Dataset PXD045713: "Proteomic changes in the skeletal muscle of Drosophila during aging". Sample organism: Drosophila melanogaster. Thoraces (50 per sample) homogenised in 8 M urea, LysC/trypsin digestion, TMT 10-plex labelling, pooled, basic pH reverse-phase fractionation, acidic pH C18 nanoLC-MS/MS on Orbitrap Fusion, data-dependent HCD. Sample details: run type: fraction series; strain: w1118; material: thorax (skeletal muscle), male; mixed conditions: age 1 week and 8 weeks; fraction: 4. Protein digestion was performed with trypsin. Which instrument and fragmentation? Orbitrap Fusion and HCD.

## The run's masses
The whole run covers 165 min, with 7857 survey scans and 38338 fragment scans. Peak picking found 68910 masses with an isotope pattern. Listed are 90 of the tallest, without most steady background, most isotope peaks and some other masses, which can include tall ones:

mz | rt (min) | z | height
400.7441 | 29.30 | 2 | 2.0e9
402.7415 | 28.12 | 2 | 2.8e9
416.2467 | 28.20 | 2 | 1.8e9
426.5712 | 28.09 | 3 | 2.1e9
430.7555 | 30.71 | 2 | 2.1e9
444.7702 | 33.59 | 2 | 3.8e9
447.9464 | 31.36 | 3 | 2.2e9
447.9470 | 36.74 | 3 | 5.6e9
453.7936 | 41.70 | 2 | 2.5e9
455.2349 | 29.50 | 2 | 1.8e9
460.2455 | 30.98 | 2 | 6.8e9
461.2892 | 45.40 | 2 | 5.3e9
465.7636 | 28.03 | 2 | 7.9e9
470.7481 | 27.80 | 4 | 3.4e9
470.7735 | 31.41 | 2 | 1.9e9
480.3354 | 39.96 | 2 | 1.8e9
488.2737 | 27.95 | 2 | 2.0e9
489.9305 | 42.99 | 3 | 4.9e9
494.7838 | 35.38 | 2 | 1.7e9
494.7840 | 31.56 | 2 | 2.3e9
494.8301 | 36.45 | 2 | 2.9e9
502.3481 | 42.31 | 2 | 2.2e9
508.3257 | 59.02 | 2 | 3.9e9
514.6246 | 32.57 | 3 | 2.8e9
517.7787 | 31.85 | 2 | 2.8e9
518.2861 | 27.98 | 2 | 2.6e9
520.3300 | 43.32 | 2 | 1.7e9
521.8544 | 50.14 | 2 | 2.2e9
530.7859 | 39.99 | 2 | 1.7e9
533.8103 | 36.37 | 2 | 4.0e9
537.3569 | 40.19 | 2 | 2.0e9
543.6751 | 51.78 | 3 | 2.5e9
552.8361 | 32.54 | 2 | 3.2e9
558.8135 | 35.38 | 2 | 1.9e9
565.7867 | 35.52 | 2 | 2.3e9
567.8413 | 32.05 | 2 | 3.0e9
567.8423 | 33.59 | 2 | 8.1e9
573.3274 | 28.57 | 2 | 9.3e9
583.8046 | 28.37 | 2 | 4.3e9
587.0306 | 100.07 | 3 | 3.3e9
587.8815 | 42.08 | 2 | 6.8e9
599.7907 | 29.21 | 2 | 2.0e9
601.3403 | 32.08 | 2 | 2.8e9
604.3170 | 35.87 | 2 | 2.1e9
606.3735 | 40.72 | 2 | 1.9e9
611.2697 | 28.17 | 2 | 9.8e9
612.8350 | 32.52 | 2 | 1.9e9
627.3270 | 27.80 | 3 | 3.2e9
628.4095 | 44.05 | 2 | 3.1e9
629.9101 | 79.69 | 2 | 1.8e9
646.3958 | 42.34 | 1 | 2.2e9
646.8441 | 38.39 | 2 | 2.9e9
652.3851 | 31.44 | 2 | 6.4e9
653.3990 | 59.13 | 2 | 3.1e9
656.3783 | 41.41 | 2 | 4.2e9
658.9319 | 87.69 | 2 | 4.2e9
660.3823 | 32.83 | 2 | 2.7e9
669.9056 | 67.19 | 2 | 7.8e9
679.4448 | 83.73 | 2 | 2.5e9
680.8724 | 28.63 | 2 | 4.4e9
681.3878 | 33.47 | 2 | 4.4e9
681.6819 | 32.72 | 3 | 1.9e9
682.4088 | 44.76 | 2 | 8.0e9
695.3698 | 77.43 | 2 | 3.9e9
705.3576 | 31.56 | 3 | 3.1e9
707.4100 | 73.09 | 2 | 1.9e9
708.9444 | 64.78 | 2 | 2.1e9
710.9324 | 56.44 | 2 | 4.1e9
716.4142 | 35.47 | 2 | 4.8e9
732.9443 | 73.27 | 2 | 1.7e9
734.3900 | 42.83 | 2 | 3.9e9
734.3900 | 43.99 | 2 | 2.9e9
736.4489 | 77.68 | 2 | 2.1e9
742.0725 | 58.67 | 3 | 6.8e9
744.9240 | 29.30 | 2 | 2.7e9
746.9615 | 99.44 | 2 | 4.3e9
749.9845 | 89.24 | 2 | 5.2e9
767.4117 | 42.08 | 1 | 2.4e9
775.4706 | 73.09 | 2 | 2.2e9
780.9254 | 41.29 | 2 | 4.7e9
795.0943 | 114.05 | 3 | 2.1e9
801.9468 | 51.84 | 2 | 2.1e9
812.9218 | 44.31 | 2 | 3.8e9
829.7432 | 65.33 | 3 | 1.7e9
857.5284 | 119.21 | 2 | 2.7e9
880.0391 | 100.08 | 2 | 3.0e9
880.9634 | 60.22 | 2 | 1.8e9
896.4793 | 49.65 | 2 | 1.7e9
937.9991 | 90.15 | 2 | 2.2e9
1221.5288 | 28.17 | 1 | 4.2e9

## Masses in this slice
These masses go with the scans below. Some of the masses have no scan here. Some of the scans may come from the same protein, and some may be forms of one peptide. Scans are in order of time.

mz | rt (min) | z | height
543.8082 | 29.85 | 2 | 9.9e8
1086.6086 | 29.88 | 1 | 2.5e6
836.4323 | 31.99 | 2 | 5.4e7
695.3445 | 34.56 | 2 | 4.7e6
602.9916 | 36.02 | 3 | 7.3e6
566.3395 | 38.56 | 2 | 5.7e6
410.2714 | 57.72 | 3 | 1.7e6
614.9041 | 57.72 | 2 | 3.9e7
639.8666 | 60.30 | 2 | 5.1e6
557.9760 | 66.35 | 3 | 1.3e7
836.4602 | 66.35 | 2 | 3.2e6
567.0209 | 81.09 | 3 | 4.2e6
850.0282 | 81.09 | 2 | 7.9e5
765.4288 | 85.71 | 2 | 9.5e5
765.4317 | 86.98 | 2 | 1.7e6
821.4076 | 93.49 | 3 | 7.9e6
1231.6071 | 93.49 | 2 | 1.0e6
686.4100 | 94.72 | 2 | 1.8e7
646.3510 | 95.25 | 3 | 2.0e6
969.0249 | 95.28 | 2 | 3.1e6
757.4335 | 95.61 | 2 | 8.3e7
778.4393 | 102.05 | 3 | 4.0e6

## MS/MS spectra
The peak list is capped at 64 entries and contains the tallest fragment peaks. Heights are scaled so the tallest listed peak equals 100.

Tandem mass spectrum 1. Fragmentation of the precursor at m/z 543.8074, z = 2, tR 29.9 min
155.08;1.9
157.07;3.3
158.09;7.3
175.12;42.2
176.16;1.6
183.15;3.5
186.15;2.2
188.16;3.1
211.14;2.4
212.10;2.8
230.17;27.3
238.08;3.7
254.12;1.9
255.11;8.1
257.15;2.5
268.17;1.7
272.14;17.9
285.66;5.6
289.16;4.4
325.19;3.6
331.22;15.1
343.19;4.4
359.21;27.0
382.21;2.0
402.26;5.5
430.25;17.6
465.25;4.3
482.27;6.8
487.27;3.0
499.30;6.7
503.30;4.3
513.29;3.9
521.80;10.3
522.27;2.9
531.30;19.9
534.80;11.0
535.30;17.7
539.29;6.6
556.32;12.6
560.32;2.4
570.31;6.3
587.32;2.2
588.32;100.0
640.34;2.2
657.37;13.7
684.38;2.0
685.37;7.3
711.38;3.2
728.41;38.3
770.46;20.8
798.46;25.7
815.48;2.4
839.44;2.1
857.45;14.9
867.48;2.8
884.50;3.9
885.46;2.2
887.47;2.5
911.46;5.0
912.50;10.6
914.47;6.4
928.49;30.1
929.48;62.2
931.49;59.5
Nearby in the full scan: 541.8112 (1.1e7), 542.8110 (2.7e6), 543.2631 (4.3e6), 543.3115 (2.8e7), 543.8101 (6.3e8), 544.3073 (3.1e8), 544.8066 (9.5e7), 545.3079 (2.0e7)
Ranking:
  [+229.1629]-EATGPLNR [0.99]
Source protein: Tropomodulin, isoform N (tmod, A0A0B4K6N4)
Annotated peaks: int. GP 155.08; y1-NH3+ 158.09; y1+ 175.12; int. PL-CO 183.15; int. PL 211.14; cleaved tag 230.17; int. GPL 268.17; y2-NH3+ 272.14; y2+ 289.16; int. PLN 325.19; a1+ 331.22; b1+ 359.21; int. GPLN 382.21; a2+ 402.26; b2+ 430.25; y4-NH3+ 482.27; y4+ 499.30; a3+ 503.30; b3-H2O+ 513.29; b3+ 531.30; parent-H2O++ 534.80; parent-NH3++ 535.30; y5-NH3+ 539.29; y5+ 556.32; a4+ 560.32; b4-H2O+ 570.31; b4+ 588.32; y6-NH3+ 640.34; y6+ 657.37; b5+ 685.37; y7-NH3+ 711.38; y7+ 728.41; a6+ 770.46; b6+ 798.46; a7+ 884.50; b7+ 912.50

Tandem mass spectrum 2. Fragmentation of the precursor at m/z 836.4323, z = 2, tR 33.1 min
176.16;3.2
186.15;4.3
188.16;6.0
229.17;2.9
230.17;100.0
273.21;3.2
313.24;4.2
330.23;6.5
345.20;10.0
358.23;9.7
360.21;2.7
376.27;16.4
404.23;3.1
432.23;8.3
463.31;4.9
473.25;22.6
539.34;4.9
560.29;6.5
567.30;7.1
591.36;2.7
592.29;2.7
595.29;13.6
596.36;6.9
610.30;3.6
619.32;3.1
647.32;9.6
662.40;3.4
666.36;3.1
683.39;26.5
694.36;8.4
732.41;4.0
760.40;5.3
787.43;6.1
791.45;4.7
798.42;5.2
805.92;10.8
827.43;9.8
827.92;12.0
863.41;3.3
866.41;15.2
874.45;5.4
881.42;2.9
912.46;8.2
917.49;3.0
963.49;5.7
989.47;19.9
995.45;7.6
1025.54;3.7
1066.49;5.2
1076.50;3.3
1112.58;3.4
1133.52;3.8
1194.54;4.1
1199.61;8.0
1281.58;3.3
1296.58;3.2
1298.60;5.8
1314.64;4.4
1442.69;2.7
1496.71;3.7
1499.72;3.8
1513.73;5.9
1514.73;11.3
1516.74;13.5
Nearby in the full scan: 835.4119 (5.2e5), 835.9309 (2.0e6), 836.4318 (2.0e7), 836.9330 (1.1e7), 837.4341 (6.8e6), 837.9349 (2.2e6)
Ranking:
  [+229.1629]-QDSSLNDSGYK[+229.1629] [0.99]
Source protein: Protein still life, isoform SIF type 1 (sif, P91621)
Annotated peaks: cleaved tag 230.17; a1+ 330.23; b1+ 358.23; y1+ 376.27; b2+ 473.25; y2+ 539.34; b3+ 560.29; y3+ 596.36; a4+ 619.32; b4+ 647.32; y4-NH3+ 666.36; y4+ 683.39; a5+ 732.41; b5+ 760.40; y5+ 798.42; parent-H2O++ 827.43; parent-NH3++ 827.92; b6+ 874.45; y6+ 912.46; b7+ 989.47; y7+ 1025.54; b8+ 1076.50; y8+ 1112.58; b9+ 1133.52; y9+ 1199.61; b10+ 1296.58; y10+ 1314.64

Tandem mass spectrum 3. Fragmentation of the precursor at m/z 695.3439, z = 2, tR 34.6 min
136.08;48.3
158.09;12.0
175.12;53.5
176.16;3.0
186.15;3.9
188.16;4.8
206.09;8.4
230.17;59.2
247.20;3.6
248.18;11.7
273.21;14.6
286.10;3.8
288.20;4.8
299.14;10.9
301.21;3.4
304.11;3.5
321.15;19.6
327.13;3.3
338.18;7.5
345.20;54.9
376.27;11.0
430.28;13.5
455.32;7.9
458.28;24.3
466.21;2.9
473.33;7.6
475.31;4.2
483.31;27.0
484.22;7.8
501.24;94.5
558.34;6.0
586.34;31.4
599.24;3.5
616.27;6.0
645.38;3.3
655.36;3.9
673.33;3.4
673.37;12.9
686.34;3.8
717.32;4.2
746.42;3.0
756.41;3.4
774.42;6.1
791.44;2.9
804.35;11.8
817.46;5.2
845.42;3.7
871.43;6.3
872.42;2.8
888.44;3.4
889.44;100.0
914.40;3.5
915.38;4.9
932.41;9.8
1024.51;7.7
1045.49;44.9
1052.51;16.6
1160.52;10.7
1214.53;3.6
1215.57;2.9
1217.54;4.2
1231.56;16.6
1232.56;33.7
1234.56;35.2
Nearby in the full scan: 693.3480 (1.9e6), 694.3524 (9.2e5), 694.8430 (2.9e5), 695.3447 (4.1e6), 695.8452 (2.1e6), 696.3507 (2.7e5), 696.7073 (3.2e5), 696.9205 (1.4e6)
Ranking:
  [+229.1629]-DIQSTDYYR [0.99]
Source protein: Fibroblast growth factor receptor homolog 1 (htl, Q07407)
Annotated peaks: imm(Y) 136.08; y1-NH3+ 158.09; y1+ 175.12; cleaved tag 230.17; int. STD-H2O 286.10; int. YY-CO 299.14; int. STD 304.11; y2-NH3+ 321.15; int. YY 327.13; y2+ 338.18; b1+ 345.20; a2+ 430.28; b2+ 458.28; y3-NH3+ 484.22; y3+ 501.24; a3+ 558.34; b3+ 586.34; y4-NH3+ 599.24; y4+ 616.27; a4+ 645.38; b4-H2O+ 655.36; b4+ 673.37; parent-H2O++ 686.34; y5+ 717.32; a5+ 746.42; b5-H2O+ 756.41; b5+ 774.42; y6+ 804.35; b6-H2O+ 871.43; b6-NH3+ 872.42; b6+ 889.44; y7-H2O+ 914.40; y7-NH3+ 915.38; y7+ 932.41; a7+ 1024.51; y8+ 1045.49; b7+ 1052.51; b8+ 1215.57

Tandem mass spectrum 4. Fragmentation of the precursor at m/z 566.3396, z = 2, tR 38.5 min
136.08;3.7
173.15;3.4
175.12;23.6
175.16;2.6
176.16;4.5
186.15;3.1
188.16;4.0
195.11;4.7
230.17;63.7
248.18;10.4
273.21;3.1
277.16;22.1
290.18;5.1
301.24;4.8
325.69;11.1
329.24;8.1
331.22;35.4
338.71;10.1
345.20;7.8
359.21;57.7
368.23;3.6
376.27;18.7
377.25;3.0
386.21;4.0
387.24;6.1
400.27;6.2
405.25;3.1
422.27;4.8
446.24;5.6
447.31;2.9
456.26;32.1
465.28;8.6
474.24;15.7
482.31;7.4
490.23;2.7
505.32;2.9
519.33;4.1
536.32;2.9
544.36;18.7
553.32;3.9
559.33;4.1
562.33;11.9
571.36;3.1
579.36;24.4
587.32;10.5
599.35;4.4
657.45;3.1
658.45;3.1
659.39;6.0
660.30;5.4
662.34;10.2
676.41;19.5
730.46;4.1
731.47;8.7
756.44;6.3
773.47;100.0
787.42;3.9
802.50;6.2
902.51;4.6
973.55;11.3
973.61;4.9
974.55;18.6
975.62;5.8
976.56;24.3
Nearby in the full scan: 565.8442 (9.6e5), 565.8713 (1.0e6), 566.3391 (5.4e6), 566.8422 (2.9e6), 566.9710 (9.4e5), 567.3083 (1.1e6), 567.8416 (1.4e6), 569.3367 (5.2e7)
Ranking:
  [+229.1629]-EPPPPPIR [0.98]
Source protein: Protein still life, isoform SIF type 1 (sif, P91621)
Annotated peaks: y1+ 175.12; int. PP 195.11; cleaved tag 230.17; y5++ 290.18; a1+ 331.22; y6++ 338.71; b1+ 359.21; y3-NH3+ 368.23; y7++ 387.24; int. PPPI 405.25; b2+ 456.26; y4-NH3+ 465.28; y4+ 482.31; b3+ 553.32; y5-NH3+ 562.33; y5+ 579.36; int. PPPPPI 599.35; y6-NH3+ 659.39; y6+ 676.41; y7-NH3+ 756.44; y7+ 773.47

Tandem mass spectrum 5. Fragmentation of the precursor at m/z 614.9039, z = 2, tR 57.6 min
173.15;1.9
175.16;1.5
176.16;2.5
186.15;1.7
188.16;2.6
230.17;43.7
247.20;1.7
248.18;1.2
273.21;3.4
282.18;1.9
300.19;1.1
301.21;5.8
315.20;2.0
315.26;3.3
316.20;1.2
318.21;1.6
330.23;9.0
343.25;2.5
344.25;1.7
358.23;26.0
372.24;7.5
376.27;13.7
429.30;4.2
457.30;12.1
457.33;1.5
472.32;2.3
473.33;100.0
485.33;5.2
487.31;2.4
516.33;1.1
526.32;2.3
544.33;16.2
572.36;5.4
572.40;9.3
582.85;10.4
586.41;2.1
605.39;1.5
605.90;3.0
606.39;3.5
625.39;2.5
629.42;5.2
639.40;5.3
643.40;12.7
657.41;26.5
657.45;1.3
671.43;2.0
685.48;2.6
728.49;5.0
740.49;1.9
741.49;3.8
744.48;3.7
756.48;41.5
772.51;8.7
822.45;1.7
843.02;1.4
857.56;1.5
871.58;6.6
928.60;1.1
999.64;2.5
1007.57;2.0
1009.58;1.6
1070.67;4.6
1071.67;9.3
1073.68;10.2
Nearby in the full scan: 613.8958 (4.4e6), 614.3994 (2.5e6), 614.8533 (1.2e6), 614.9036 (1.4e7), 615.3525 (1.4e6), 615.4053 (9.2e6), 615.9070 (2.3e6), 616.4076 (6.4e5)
Ranking:
  [+229.1629]-AAISAIPK[+229.1629] [0.95]
Source protein: DNAation factor-related protein 2, isoform B (Drep2, A8DY77)
Annotated peaks: cleaved tag 230.17; a1+ 273.21; int. AIP 282.18; b1+ 301.21; a2+ 344.25; b2+ 372.24; y1+ 376.27; a3+ 457.33; y2+ 473.33; b3+ 485.33; b4+ 572.36; y3+ 586.41; parent-H2O++ 605.90; parent-NH3++ 606.39; b5-H2O+ 625.39; b5+ 643.40; y4+ 657.45; a6+ 728.49; y5+ 744.48; b6+ 756.48; y6+ 857.56; y7+ 928.60
Likely co-fragmented peptide: [+229.1629]-QVSLVPK[+229.1629]/2 at m/z 614.90, with b2+ 457.30; b3+ 544.33; y3+ 572.40; b4+ 657.41; y4+ 685.48; y5+ 772.51; y6+ 871.58

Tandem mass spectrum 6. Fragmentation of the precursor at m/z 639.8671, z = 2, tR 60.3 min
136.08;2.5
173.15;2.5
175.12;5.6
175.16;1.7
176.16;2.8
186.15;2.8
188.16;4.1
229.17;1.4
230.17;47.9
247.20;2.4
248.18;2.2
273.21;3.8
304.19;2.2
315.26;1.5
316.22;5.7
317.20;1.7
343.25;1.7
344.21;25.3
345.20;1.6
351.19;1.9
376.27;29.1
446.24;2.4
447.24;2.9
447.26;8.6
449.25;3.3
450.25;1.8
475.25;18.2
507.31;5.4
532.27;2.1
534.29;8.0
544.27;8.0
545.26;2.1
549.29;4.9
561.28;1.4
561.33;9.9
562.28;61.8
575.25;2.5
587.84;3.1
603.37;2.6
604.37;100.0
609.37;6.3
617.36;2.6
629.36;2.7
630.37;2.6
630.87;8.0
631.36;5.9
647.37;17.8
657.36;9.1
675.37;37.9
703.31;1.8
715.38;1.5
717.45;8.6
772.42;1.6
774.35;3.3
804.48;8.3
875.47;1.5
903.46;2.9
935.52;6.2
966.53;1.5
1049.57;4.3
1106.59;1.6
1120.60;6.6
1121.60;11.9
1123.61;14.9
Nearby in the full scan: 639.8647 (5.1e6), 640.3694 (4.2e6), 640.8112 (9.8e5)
Ranking:
  [+229.1629]-NMSIPMK[+229.1629] [0.99]
Source protein: Protein still life, isoform SIF type 1 (sif, P91621)
Annotated peaks: cleaved tag 230.17; a1+ 316.22; b1+ 344.21; y1+ 376.27; a2+ 447.26; b2+ 475.25; y2+ 507.31; a3+ 534.29; b3-H2O+ 544.27; b3-NH3+ 545.26; b3+ 562.28; y3+ 604.37; parent-H2O++ 630.87; parent-NH3++ 631.36; a4+ 647.37; b4-H2O+ 657.36; b4+ 675.37; y4+ 717.45; b5+ 772.42; y5+ 804.48; a6+ 875.47; b6+ 903.46; y6+ 935.52

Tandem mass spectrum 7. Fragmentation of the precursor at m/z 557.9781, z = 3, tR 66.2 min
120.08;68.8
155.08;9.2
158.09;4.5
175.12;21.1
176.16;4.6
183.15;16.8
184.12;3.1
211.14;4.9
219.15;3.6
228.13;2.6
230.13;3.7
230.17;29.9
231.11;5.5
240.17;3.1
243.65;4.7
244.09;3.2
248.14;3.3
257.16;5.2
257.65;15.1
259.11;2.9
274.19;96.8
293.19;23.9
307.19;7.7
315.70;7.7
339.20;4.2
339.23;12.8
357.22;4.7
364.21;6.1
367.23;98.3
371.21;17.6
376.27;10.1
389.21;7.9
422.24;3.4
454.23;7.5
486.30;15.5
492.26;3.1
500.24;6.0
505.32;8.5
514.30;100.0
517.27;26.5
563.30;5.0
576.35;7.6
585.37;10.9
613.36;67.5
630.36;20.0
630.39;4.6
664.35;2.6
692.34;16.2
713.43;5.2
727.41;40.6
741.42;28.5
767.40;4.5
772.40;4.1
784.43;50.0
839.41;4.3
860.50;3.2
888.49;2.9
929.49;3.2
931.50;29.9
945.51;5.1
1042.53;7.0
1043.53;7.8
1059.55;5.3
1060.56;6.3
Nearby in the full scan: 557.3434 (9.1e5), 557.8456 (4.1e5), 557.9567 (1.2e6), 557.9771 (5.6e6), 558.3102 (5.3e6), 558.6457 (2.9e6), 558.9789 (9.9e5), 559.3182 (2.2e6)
Ranking:
  [+229.1629]-HFVQFGPIQDVR [0.99]
Source protein: RE71384p (Rox8, Q8SZP5)
Annotated peaks: imm(F) 120.08; int. GP 155.08; y1-NH3+ 158.09; y1+ 175.12; int. PI-CO 183.15; b1++ 184.12; int. PI 211.14; int. VQ 228.13; cleaved tag 230.17; int. QD 244.09; y2-NH3+ 257.16; b2++ 257.65; y2+ 274.19; b3++ 307.19; int. PIQ 339.20; a1+ 339.23; y6++ 364.21; b1+ 367.23; b4++ 371.21; y3+ 389.21; int. PIQD 454.23; a2+ 486.30; y4-NH3+ 500.24; b2+ 514.30; y4+ 517.27; a3+ 585.37; b3+ 613.36; y5+ 630.36; a4+ 713.43; y6+ 727.41; b4+ 741.42; y7-NH3+ 767.40; y7+ 784.43; a5+ 860.50; b5+ 888.49; y8+ 931.50; b6+ 945.51; y9-NH3+ 1042.53; y9-NH3+ isotope 1043.53; y9+ 1059.55; y9+ isotope 1060.56
Likely co-fragmented peptide: [+229.1629]-DFAEFEQAEK[+229.1629]/3 at m/z 557.96, with y1+ 376.27; b2+ 492.26; y2+ 505.32; b3+ 563.30; y3+ 576.35; b4+ 692.34; b5+ 839.41

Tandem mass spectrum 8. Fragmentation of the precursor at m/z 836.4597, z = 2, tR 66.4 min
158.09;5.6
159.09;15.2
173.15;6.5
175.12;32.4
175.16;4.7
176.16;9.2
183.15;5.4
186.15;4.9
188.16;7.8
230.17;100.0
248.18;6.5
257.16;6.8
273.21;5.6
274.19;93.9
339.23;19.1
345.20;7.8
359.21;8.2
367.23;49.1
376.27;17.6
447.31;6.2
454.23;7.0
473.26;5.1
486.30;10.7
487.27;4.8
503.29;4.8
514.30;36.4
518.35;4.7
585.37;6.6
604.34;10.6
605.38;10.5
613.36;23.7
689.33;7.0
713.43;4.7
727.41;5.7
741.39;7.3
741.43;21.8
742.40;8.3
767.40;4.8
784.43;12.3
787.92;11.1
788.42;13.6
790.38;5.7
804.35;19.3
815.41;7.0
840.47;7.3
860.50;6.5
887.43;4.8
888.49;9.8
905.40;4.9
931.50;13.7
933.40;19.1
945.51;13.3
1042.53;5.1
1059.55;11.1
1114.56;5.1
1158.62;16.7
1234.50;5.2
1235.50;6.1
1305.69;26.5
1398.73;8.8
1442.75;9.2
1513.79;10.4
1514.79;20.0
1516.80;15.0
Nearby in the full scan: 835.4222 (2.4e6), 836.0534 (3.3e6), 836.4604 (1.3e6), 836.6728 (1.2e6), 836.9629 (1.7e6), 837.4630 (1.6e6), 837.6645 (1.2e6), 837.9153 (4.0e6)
The same neutral mass as scan 7, at another charge and at about the same time. Recurring here: that scan's b5+, b6+, y1+, y2+, y6+, y7+, y8+ and y9+.
Ranking:
  [+229.1629]-HFVQFGPIQDVR [0.99]
Source protein: RE71384p (Rox8, Q8SZP5)
Annotated peaks: y1-NH3+ 158.09; y1+ 175.12; cleaved tag 230.17; y2-NH3+ 257.16; y2+ 274.19; a1+ 339.23; b1+ 367.23; int. PIQD 454.23; b6++ 473.26; a2+ 486.30; b2+ 514.30; a3+ 585.37; b3+ 613.36; a4+ 713.43; y6+ 727.41; b4+ 741.43; y7-NH3+ 767.40; y7+ 784.43; a5+ 860.50; b5+ 888.49; y8+ 931.50; b6+ 945.51; y9-NH3+ 1042.53; y9+ 1059.55; y10+ 1158.62; y11+ 1305.69; b10+ 1398.73

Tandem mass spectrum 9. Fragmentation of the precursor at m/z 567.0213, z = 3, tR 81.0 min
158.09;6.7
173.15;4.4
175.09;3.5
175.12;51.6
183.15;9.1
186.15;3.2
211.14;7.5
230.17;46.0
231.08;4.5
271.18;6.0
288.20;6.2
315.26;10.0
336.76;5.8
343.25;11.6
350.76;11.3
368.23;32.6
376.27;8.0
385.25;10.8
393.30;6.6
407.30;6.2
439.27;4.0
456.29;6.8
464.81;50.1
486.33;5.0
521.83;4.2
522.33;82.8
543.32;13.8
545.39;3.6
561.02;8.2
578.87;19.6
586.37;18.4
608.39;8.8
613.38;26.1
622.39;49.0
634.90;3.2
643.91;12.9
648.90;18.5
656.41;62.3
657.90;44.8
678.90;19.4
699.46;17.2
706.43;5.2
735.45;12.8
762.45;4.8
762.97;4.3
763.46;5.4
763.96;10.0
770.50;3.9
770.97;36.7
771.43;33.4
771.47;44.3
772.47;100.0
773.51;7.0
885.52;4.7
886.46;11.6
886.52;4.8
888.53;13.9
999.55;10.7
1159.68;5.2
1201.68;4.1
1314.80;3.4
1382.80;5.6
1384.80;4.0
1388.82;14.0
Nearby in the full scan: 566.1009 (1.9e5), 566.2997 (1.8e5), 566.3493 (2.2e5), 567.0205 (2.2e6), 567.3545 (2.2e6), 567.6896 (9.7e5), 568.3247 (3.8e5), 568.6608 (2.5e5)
Ranking:
  [+229.1629]-IK[+229.1629]LDDLSAPLR [0.99]
Source protein: Eukaryotic translation initiation factor 4H (eIF4H1, X2JC79)
Annotated peaks: y1-NH3+ 158.09; y1+ 175.12; int. PL-CO 183.15; int. PL 211.14; cleaved tag 230.17; y2-NH3+ 271.18; y2+ 288.20; a1+ 315.26; b1+ 343.25; b2++ 350.76; y3-NH3+ 368.23; y3+ 385.25; b3++ 407.30; y4-NH3+ 439.27; y4+ 456.29; b4++ 464.81; b5++ 522.33; y5+ 543.32; parent-H2O+++ 561.02; b6++ 578.87; int. K[+229.1629]LD 586.37; b7-H2O++ 613.38; b7++ 622.39; b8-H2O++ 648.90; y6+ 656.41; b8++ 657.90; y10++ 678.90; b9++ 706.43; b10++ 762.97; y7+ 771.43; y8+ 886.46; y9+ 999.55; b8+ 1314.80

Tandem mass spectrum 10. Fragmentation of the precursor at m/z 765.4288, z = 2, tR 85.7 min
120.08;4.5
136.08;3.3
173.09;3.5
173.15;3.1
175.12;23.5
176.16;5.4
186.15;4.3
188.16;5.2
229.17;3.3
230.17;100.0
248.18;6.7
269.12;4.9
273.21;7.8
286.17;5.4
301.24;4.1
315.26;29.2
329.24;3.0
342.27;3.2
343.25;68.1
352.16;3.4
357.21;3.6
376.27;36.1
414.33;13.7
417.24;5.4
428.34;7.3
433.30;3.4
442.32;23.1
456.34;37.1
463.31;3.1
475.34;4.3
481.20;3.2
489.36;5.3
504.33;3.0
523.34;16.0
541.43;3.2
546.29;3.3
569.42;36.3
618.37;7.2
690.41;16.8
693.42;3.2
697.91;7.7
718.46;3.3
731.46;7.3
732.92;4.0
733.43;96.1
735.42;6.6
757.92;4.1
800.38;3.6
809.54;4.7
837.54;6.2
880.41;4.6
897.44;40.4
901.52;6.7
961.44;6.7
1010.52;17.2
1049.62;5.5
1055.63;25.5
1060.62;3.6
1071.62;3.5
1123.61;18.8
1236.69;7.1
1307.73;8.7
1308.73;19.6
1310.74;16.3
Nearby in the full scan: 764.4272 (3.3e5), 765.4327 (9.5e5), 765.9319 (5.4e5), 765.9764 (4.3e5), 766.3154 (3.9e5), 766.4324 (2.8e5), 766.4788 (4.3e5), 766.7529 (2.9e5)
Ranking:
  [+229.1629]-LILPGNM[+15.9949]EIER [0.99]
Source protein: Tropomodulin, isoform N (tmod, A0A0B4K6N4)
Annotated peaks: y1+ 175.12; cleaved tag 230.17; int. PGN 269.12; a1+ 315.26; b1+ 343.25; y3+ 417.24; a2+ 428.34; b2+ 456.34; a3+ 541.43; y4+ 546.29; b3+ 569.42; parent-CH4SO++ 733.43; y7-CH4SO+ 800.38; a6+ 809.54; b6+ 837.54; y8-CH4SO+ 897.44; y8+ 961.44; y9-CH4SO+ 1010.52; b8-CH4SO+ 1049.62; y10-CH4SO+ 1123.61

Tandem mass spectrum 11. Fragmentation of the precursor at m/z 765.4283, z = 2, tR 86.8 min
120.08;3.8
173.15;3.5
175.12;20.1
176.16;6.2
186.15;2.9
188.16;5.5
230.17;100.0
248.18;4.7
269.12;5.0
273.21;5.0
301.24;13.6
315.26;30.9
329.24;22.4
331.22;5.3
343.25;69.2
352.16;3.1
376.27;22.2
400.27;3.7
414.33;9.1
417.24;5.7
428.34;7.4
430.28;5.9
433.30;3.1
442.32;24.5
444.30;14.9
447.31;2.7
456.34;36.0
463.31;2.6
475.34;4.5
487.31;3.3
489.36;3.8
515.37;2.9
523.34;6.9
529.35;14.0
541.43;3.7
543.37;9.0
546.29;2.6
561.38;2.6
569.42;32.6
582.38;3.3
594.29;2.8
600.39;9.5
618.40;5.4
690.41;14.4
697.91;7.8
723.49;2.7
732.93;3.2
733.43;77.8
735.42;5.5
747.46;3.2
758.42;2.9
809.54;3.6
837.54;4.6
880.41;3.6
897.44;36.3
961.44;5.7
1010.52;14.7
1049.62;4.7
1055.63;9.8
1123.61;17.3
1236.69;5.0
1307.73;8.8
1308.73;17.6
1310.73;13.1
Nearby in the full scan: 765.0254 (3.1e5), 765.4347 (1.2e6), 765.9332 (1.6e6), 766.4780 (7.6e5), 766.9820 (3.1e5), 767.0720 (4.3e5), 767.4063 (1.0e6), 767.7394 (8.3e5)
The same precursor as scan 10. Recurring here: scan 10's b1+, b2+, b3+, b6+, y1+, y3+, y4+ and y8+.
Ranking:
  [+229.1629]-LILPGNM[+15.9949]EIER [0.99]
Source protein: Tropomodulin, isoform N (tmod, A0A0B4K6N4)
Annotated peaks: y1+ 175.12; cleaved tag 230.17; int. PGN 269.12; a1+ 315.26; b1+ 343.25; y3+ 417.24; a2+ 428.34; b2+ 456.34; a3+ 541.43; y4+ 546.29; b3+ 569.42; b5+ 723.49; parent-CH4SO++ 733.43; a6+ 809.54; b6+ 837.54; y8-CH4SO+ 897.44; y8+ 961.44; y9-CH4SO+ 1010.52; b8-CH4SO+ 1049.62; y10-CH4SO+ 1123.61

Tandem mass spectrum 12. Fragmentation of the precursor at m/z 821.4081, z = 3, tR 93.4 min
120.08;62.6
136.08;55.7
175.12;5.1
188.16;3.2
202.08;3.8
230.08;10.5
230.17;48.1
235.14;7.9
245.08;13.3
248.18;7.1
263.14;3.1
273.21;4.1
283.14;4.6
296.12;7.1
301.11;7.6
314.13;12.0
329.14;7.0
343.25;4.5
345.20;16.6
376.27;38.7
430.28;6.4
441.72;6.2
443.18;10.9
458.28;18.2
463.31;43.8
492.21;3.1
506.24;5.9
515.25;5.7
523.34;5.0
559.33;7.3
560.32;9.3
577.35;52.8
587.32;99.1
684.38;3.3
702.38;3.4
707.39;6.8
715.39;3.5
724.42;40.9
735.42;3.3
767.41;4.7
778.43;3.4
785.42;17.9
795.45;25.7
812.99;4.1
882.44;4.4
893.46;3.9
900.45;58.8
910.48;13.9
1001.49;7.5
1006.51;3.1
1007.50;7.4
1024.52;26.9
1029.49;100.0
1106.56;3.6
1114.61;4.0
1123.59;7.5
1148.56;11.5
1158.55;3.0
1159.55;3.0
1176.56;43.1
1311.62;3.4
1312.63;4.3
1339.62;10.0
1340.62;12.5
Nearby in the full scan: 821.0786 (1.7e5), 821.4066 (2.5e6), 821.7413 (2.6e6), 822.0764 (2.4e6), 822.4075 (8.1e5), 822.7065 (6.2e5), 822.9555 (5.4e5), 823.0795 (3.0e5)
Ranking:
  [+229.1629]-DIEPTDEFYVNDAFNSK[+229.1629] [0.99]
Source protein: Cullin 3, isoform F (Cul3, Q8IP45)
Annotated peaks: imm(F) 120.08; imm(Y) 136.08; int. NS 202.08; int. ND 230.08; cleaved tag 230.17; int. YV-CO 235.14; int. DE 245.08; int. YV 263.14; int. PTD-H2O 296.12; int. NDA 301.11; int. PTD 314.13; int. VND 329.14; b1+ 345.20; y1+ 376.27; a2+ 430.28; int. EPTD 443.18; b2+ 458.28; y2+ 463.31; int. YVND 492.21; a3+ 559.33; y3-NH3+ 560.32; y3+ 577.35; b3+ 587.32; b4+ 684.38; y4-NH3+ 707.39; y4+ 724.42; b5-H2O+ 767.41; y5-NH3+ 778.43; b5+ 785.42; y5+ 795.45; b6-H2O+ 882.44; y6-NH3+ 893.46; b6+ 900.45; y6+ 910.48; a7+ 1001.49; y7-H2O+ 1006.51; y7-NH3+ 1007.50; y7+ 1024.52; b7+ 1029.49; y8-NH3+ 1106.56; y8+ 1123.59; a8+ 1148.56; b8-H2O+ 1158.55; b8-H2O+ isotope 1159.55; b8+ 1176.56; a9+ 1311.62; a9+ isotope 1312.63; b9+ 1339.62; b9+ isotope 1340.62

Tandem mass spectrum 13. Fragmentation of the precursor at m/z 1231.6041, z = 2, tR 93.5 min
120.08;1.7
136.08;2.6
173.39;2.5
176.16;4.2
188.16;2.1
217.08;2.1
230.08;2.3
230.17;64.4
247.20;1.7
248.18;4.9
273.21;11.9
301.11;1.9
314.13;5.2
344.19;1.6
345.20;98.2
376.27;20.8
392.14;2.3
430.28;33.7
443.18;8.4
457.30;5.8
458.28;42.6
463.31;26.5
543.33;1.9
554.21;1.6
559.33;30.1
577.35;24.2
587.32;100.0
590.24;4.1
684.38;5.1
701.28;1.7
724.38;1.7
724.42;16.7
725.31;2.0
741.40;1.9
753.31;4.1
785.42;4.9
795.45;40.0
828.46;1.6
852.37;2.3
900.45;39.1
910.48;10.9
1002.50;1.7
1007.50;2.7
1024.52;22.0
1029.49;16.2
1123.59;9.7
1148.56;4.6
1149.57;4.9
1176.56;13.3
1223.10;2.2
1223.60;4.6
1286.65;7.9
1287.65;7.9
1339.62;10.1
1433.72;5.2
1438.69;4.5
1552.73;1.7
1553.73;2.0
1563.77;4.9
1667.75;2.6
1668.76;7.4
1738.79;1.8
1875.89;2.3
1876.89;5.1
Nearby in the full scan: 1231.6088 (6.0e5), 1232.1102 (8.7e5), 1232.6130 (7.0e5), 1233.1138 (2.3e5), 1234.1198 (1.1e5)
Same neutral mass as scan 12, at another charge and at about the same time. The peaks in common include scan 12's y1+, y2+, y3+, y4+, y5+, y6+, y7+ and y8+.
Ranking:
  [+229.1629]-DIEPTDEFYVNDAFNSK[+229.1629] [0.99]
Source protein: Cullin 3, isoform F (Cul3, Q8IP45)
Annotated peaks: imm(F) 120.08; imm(Y) 136.08; int. TD 217.08; int. ND 230.08; cleaved tag 230.17; int. NDA 301.11; int. PTD 314.13; b1+ 345.20; y1+ 376.27; int. DEF 392.14; a2+ 430.28; int. EPTD 443.18; b2+ 458.28; y2+ 463.31; a3+ 559.33; y3+ 577.35; b3+ 587.32; int. PTDEF 590.24; b4+ 684.38; y4+ 724.42; int. PTDEFY 753.31; b5+ 785.42; y5+ 795.45; b6+ 900.45; y6+ 910.48; y7-NH3+ 1007.50; y7+ 1024.52; b7+ 1029.49; y8+ 1123.59; a8+ 1148.56; a8+ isotope 1149.57; b8+ 1176.56; parent-NH3++ 1223.10; parent-NH3++ isotope 1223.60; y9+ 1286.65; y9+ isotope 1287.65; b9+ 1339.62; y10+ 1433.72; b10+ 1438.69; b11+ 1552.73; b11+ isotope 1553.73; b12+ 1667.75; b13+ 1738.79; y14+ 1875.89

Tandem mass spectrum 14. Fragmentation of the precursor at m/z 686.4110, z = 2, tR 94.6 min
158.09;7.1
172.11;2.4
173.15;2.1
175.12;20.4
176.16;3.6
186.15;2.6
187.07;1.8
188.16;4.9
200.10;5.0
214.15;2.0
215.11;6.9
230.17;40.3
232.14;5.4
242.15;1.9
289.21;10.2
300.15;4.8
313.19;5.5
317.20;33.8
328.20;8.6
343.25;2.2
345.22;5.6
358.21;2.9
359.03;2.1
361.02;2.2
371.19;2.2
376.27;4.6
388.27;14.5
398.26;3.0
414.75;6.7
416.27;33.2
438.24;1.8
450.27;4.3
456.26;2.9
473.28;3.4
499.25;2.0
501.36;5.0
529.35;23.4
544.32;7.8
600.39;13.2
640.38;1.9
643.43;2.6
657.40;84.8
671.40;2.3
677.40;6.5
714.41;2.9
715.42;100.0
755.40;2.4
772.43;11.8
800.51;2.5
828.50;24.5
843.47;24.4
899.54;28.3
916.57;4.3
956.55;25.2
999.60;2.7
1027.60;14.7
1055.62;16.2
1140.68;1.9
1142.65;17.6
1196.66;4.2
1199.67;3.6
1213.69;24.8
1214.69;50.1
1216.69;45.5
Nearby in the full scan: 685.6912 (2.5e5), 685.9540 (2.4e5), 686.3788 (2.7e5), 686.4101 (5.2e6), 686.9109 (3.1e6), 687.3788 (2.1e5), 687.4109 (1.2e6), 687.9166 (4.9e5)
Ranking:
  [+229.1629]-SVIADIAQLGR [0.99]
Source protein: Piezo-type mechanosensitive ion channel component (Piezo, M9MSG8)
Annotated peaks: y1-NH3+ 158.09; int. AQ-CO 172.11; y1+ 175.12; int. AD 187.07; int. AQ 200.10; int. QL-CO 214.15; y2-NH3+ 215.11; cleaved tag 230.17; y2+ 232.14; int. QL 242.15; a1+ 289.21; int. IAD 300.15; int. IAQ 313.19; b1+ 317.20; y3-NH3+ 328.20; y3+ 345.22; int. ADIA 371.19; a2+ 388.27; b2-H2O+ 398.26; b2+ 416.27; y4-NH3+ 456.26; y4+ 473.28; a3+ 501.36; b3+ 529.35; y5+ 544.32; b4+ 600.39; y6-NH3+ 640.38; y6+ 657.40; parent-H2O++ 677.40; b5+ 715.42; y7-NH3+ 755.40; y7+ 772.43; a6+ 800.51; b6+ 828.50; y8+ 843.47; b7+ 899.54; y9+ 956.55; a8+ 999.60; b8+ 1027.60; y10+ 1055.62; b9+ 1140.68

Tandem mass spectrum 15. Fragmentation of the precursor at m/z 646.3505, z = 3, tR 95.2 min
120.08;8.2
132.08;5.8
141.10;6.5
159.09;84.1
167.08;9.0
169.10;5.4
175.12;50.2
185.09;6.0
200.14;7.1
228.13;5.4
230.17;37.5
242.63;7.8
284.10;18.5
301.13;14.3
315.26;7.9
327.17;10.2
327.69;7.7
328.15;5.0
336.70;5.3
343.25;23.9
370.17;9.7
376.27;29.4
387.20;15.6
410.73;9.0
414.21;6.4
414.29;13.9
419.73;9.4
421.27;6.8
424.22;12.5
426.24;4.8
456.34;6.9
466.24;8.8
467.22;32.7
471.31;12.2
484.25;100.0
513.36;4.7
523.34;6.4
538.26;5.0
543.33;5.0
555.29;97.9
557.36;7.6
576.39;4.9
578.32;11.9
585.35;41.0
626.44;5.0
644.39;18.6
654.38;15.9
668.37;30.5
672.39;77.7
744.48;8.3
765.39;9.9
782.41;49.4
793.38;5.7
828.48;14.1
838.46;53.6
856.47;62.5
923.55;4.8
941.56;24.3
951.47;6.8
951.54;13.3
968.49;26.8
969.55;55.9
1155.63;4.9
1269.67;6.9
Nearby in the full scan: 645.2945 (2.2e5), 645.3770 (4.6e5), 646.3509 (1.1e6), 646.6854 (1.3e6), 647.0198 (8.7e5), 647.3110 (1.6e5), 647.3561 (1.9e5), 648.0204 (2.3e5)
Ranking:
  [+229.1629]-LAGNSPSLWNIAPPDR [0.99]
Source protein: Piezo-type mechanosensitive ion channel component (Piezo, M9MSG8)
Annotated peaks: int. AP-CO 141.10; imm(W) 159.09; int. SP-H2O 167.08; int. AP 169.10; y1+ 175.12; int. SP 185.09; int. NI-CO 200.14; int. NI 228.13; cleaved tag 230.17; y4++ 242.63; int. WN 301.13; a1+ 315.26; b1+ 343.25; y3-NH3+ 370.17; y3+ 387.20; int. LWN 414.21; b2+ 414.29; y4-H2O+ 466.24; y4-NH3+ 467.22; b3+ 471.31; y4+ 484.25; y5-NH3+ 538.26; y5+ 555.29; a4+ 557.36; b4+ 585.35; a5+ 644.39; b5-H2O+ 654.38; y6+ 668.37; b5+ 672.39; y7-NH3+ 765.39; y7+ 782.41; a7+ 828.48; b7-H2O+ 838.46; b7+ 856.47; a8+ 941.56; y8-NH3+ 951.47; b8-H2O+ 951.54; y8+ 968.49; b8+ 969.55; b9+ 1155.63; b10+ 1269.67

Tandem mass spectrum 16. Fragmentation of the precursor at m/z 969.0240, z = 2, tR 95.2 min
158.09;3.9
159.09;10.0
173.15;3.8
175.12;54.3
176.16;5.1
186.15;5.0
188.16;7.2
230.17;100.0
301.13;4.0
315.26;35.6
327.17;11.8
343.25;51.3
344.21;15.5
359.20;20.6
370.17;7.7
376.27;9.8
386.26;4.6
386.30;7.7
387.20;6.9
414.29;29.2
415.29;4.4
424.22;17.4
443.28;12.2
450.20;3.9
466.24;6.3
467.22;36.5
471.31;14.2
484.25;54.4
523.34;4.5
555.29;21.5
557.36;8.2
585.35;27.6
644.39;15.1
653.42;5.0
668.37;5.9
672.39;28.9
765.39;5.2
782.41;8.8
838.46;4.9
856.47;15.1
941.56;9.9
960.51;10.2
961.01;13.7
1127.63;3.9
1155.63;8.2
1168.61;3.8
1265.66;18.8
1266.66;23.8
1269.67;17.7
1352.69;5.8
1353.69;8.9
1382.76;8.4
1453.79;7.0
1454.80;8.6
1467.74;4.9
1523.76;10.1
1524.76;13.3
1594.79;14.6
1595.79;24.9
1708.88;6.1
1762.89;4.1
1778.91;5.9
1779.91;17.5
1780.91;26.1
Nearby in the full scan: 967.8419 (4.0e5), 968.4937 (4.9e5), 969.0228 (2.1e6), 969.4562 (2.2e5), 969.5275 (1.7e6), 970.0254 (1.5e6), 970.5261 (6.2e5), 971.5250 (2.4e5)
The same neutral mass as scan 15, in a different charge state and at about the same time. The peaks in common include that scan's b9+, b10+, y1+, y3+, y4+, y5+, y6+ and y7+.
Ranking:
  [+229.1629]-LAGNSPSLWNIAPPDR [0.99]
Source protein: Piezo-type mechanosensitive ion channel component (Piezo, M9MSG8)
Annotated peaks: y1-NH3+ 158.09; imm(W) 159.09; y1+ 175.12; cleaved tag 230.17; int. WN 301.13; a1+ 315.26; b1+ 343.25; y3-NH3+ 370.17; a2+ 386.30; y3+ 387.20; b2+ 414.29; y4-H2O+ 466.24; y4-NH3+ 467.22; b3+ 471.31; y4+ 484.25; y5+ 555.29; a4+ 557.36; b4+ 585.35; a5+ 644.39; y6+ 668.37; b5+ 672.39; y7-NH3+ 765.39; y7+ 782.41; b7-H2O+ 838.46; b7+ 856.47; parent-NH3++ 960.51; parent-NH3++ isotope 961.01; a9+ 1127.63; b9+ 1155.63; y10+ 1168.61; y11+ 1265.66; y11+ isotope 1266.66; b10+ 1269.67; y12+ 1352.69; y12+ isotope 1353.69; b11+ 1382.76; b12+ 1453.79; b12+ isotope 1454.80; y14+ 1523.76; y14+ isotope 1524.76; y15+ 1594.79; y15+ isotope 1595.79

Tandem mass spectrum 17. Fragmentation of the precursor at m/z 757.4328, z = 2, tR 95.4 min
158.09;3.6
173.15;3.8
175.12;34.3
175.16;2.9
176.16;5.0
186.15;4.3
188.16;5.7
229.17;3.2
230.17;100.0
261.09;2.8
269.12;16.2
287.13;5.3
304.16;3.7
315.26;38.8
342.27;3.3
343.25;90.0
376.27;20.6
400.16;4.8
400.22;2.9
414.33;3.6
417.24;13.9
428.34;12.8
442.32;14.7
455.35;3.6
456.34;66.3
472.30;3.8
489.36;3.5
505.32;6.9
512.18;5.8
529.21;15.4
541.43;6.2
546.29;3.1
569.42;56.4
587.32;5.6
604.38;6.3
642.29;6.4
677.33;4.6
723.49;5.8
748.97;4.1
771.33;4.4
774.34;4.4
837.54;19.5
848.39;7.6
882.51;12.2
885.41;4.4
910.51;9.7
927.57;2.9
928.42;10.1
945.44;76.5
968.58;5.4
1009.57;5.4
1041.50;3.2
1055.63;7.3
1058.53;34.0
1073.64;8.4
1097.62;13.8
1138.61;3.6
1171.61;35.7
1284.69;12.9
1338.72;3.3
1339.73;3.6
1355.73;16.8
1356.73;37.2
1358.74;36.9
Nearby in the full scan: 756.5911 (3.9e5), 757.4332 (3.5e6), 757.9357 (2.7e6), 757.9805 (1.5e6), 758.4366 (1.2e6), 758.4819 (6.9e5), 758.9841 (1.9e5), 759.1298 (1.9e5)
Compared with scan 11, this peptide measures about 15.99 Da lighter. Shared peaks include scan 11's b1+, b2+, b3+, b5+, b6+, y1+, y3+ and y4+. Shifted by that mass: scan 11's y8+ to 945.44.
Ranking:
  [+229.1629]-LILPGNMEIER [0.99]
Source protein: Tropomodulin, isoform N (tmod, A0A0B4K6N4)
Annotated peaks: y1-NH3+ 158.09; y1+ 175.12; cleaved tag 230.17; int. ME 261.09; int. PGN 269.12; y2-NH3+ 287.13; y2+ 304.16; a1+ 315.26; b1+ 343.25; int. PGNM 400.16; y3-NH3+ 400.22; y3+ 417.24; a2+ 428.34; b2+ 456.34; int. PGNME 529.21; a3+ 541.43; y4+ 546.29; b3+ 569.42; int. PGNMEI 642.29; y5+ 677.33; b5+ 723.49; y6-NH3+ 774.34; b6+ 837.54; y7+ 848.39; y8-NH3+ 928.42; y8+ 945.44; b7+ 968.58; y9-NH3+ 1041.50; y9+ 1058.53; b8+ 1097.62; y10+ 1171.61

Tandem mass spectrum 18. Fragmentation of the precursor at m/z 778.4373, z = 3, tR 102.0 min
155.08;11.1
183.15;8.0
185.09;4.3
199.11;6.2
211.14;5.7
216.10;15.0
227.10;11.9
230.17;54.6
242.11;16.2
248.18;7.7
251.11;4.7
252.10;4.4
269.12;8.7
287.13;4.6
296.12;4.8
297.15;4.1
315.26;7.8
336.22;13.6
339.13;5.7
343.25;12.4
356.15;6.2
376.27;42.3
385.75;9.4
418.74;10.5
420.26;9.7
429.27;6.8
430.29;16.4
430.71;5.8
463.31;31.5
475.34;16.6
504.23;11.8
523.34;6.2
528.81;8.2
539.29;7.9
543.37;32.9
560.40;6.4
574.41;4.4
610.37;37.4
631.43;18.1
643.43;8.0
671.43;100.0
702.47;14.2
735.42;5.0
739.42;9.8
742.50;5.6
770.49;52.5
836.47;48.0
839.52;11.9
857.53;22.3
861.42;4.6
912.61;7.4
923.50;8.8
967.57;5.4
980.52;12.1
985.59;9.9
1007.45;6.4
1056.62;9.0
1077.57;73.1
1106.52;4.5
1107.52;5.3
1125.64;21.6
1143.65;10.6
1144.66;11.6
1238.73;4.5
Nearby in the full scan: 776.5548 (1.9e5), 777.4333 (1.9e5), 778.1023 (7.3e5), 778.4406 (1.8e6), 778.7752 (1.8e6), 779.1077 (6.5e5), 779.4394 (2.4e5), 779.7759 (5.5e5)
Ranking:
  [+229.1629]-LSLQVSQASLPGSPEFSK[+229.1629] [0.99]
Source protein: Piezo-type mechanosensitive ion channel component (Piezo, M9MSG8)
Annotated peaks: int. PG 155.08; int. LP-CO 183.15; int. SP 185.09; int. PE-CO 199.11; int. LP 211.14; int. SQ 216.10; int. PE 227.10; cleaved tag 230.17; int. PGS 242.11; int. SQA-H2O 269.12; int. SQA 287.13; a1+ 315.26; b1+ 343.25; y1+ 376.27; y5++ 418.74; b2+ 430.29; y2+ 463.31; y8++ 539.29; b3+ 543.37; y3+ 610.37; a4+ 643.43; b4+ 671.43; y4+ 739.42; a5+ 742.50; b5+ 770.49; y5+ 836.47; b6-H2O+ 839.52; b6+ 857.53; y6+ 923.50; b7-H2O+ 967.57; y7+ 980.52; b7+ 985.59; b8+ 1056.62; y8+ 1077.57; b9-H2O+ 1125.64; b9+ 1143.65; b9+ isotope 1144.66; b10-H2O+ 1238.73

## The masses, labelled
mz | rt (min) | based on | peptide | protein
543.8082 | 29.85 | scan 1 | [+229.1629]-EATGPLNR | tmod
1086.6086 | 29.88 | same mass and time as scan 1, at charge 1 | [+229.1629]-EATGPLNR | tmod
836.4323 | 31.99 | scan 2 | [+229.1629]-QDSSLNDSGYK[+229.1629] | sif
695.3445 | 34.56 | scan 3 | [+229.1629]-DIQSTDYYR | htl
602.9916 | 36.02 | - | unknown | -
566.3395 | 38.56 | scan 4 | [+229.1629]-EPPPPPIR | sif
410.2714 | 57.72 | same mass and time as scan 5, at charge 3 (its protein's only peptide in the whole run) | [+229.1629]-AAISAIPK[+229.1629] | Drep2 (rests on one peptide)
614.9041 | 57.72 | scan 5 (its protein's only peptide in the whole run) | [+229.1629]-AAISAIPK[+229.1629] | Drep2 (rests on one peptide)
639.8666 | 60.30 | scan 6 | [+229.1629]-NMSIPMK[+229.1629] | sif
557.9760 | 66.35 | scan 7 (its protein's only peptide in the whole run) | [+229.1629]-HFVQFGPIQDVR | Rox8 (rests on one peptide)
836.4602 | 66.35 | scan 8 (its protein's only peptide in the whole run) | [+229.1629]-HFVQFGPIQDVR | Rox8 (rests on one peptide)
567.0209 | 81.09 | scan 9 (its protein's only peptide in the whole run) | [+229.1629]-IK[+229.1629]LDDLSAPLR | eIF4H1 (rests on one peptide)
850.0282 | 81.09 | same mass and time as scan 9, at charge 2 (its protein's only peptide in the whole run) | [+229.1629]-IK[+229.1629]LDDLSAPLR | eIF4H1 (rests on one peptide)
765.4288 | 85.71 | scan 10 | [+229.1629]-LILPGNM[+15.9949]EIER | tmod
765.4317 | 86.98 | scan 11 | [+229.1629]-LILPGNM[+15.9949]EIER | tmod
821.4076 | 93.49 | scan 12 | [+229.1629]-DIEPTDEFYVNDAFNSK[+229.1629] | Cul3
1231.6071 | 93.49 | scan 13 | [+229.1629]-DIEPTDEFYVNDAFNSK[+229.1629] | Cul3
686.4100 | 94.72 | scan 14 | [+229.1629]-SVIADIAQLGR | Piezo
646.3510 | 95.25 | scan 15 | [+229.1629]-LAGNSPSLWNIAPPDR | Piezo
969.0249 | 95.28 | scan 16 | [+229.1629]-LAGNSPSLWNIAPPDR | Piezo
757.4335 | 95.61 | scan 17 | [+229.1629]-LILPGNMEIER | tmod
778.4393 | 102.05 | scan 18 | [+229.1629]-LSLQVSQASLPGSPEFSK[+229.1629] | Piezo

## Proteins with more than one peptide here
- Scans 1, 10, 11 and 17: 2 peptides of Tropomodulin, isoform N (tmod, A0A0B4K6N4). These scans cover residues 142-149 and 443-453 of its 567 residues.
- Scans 2, 4 and 6: 3 peptides of Protein still life, isoform SIF type 1 (sif, P91621). These scans cover residues 735-745, 1798-1804 and 1956-1963 of its 2072 residues.
- Scans 14, 15, 16 and 18: 3 peptides of Piezo-type mechanosensitive ion channel component (Piezo, M9MSG8). These scans cover residues 1117-1127, 1886-1903 and 2245-2260 of its 2551 residues.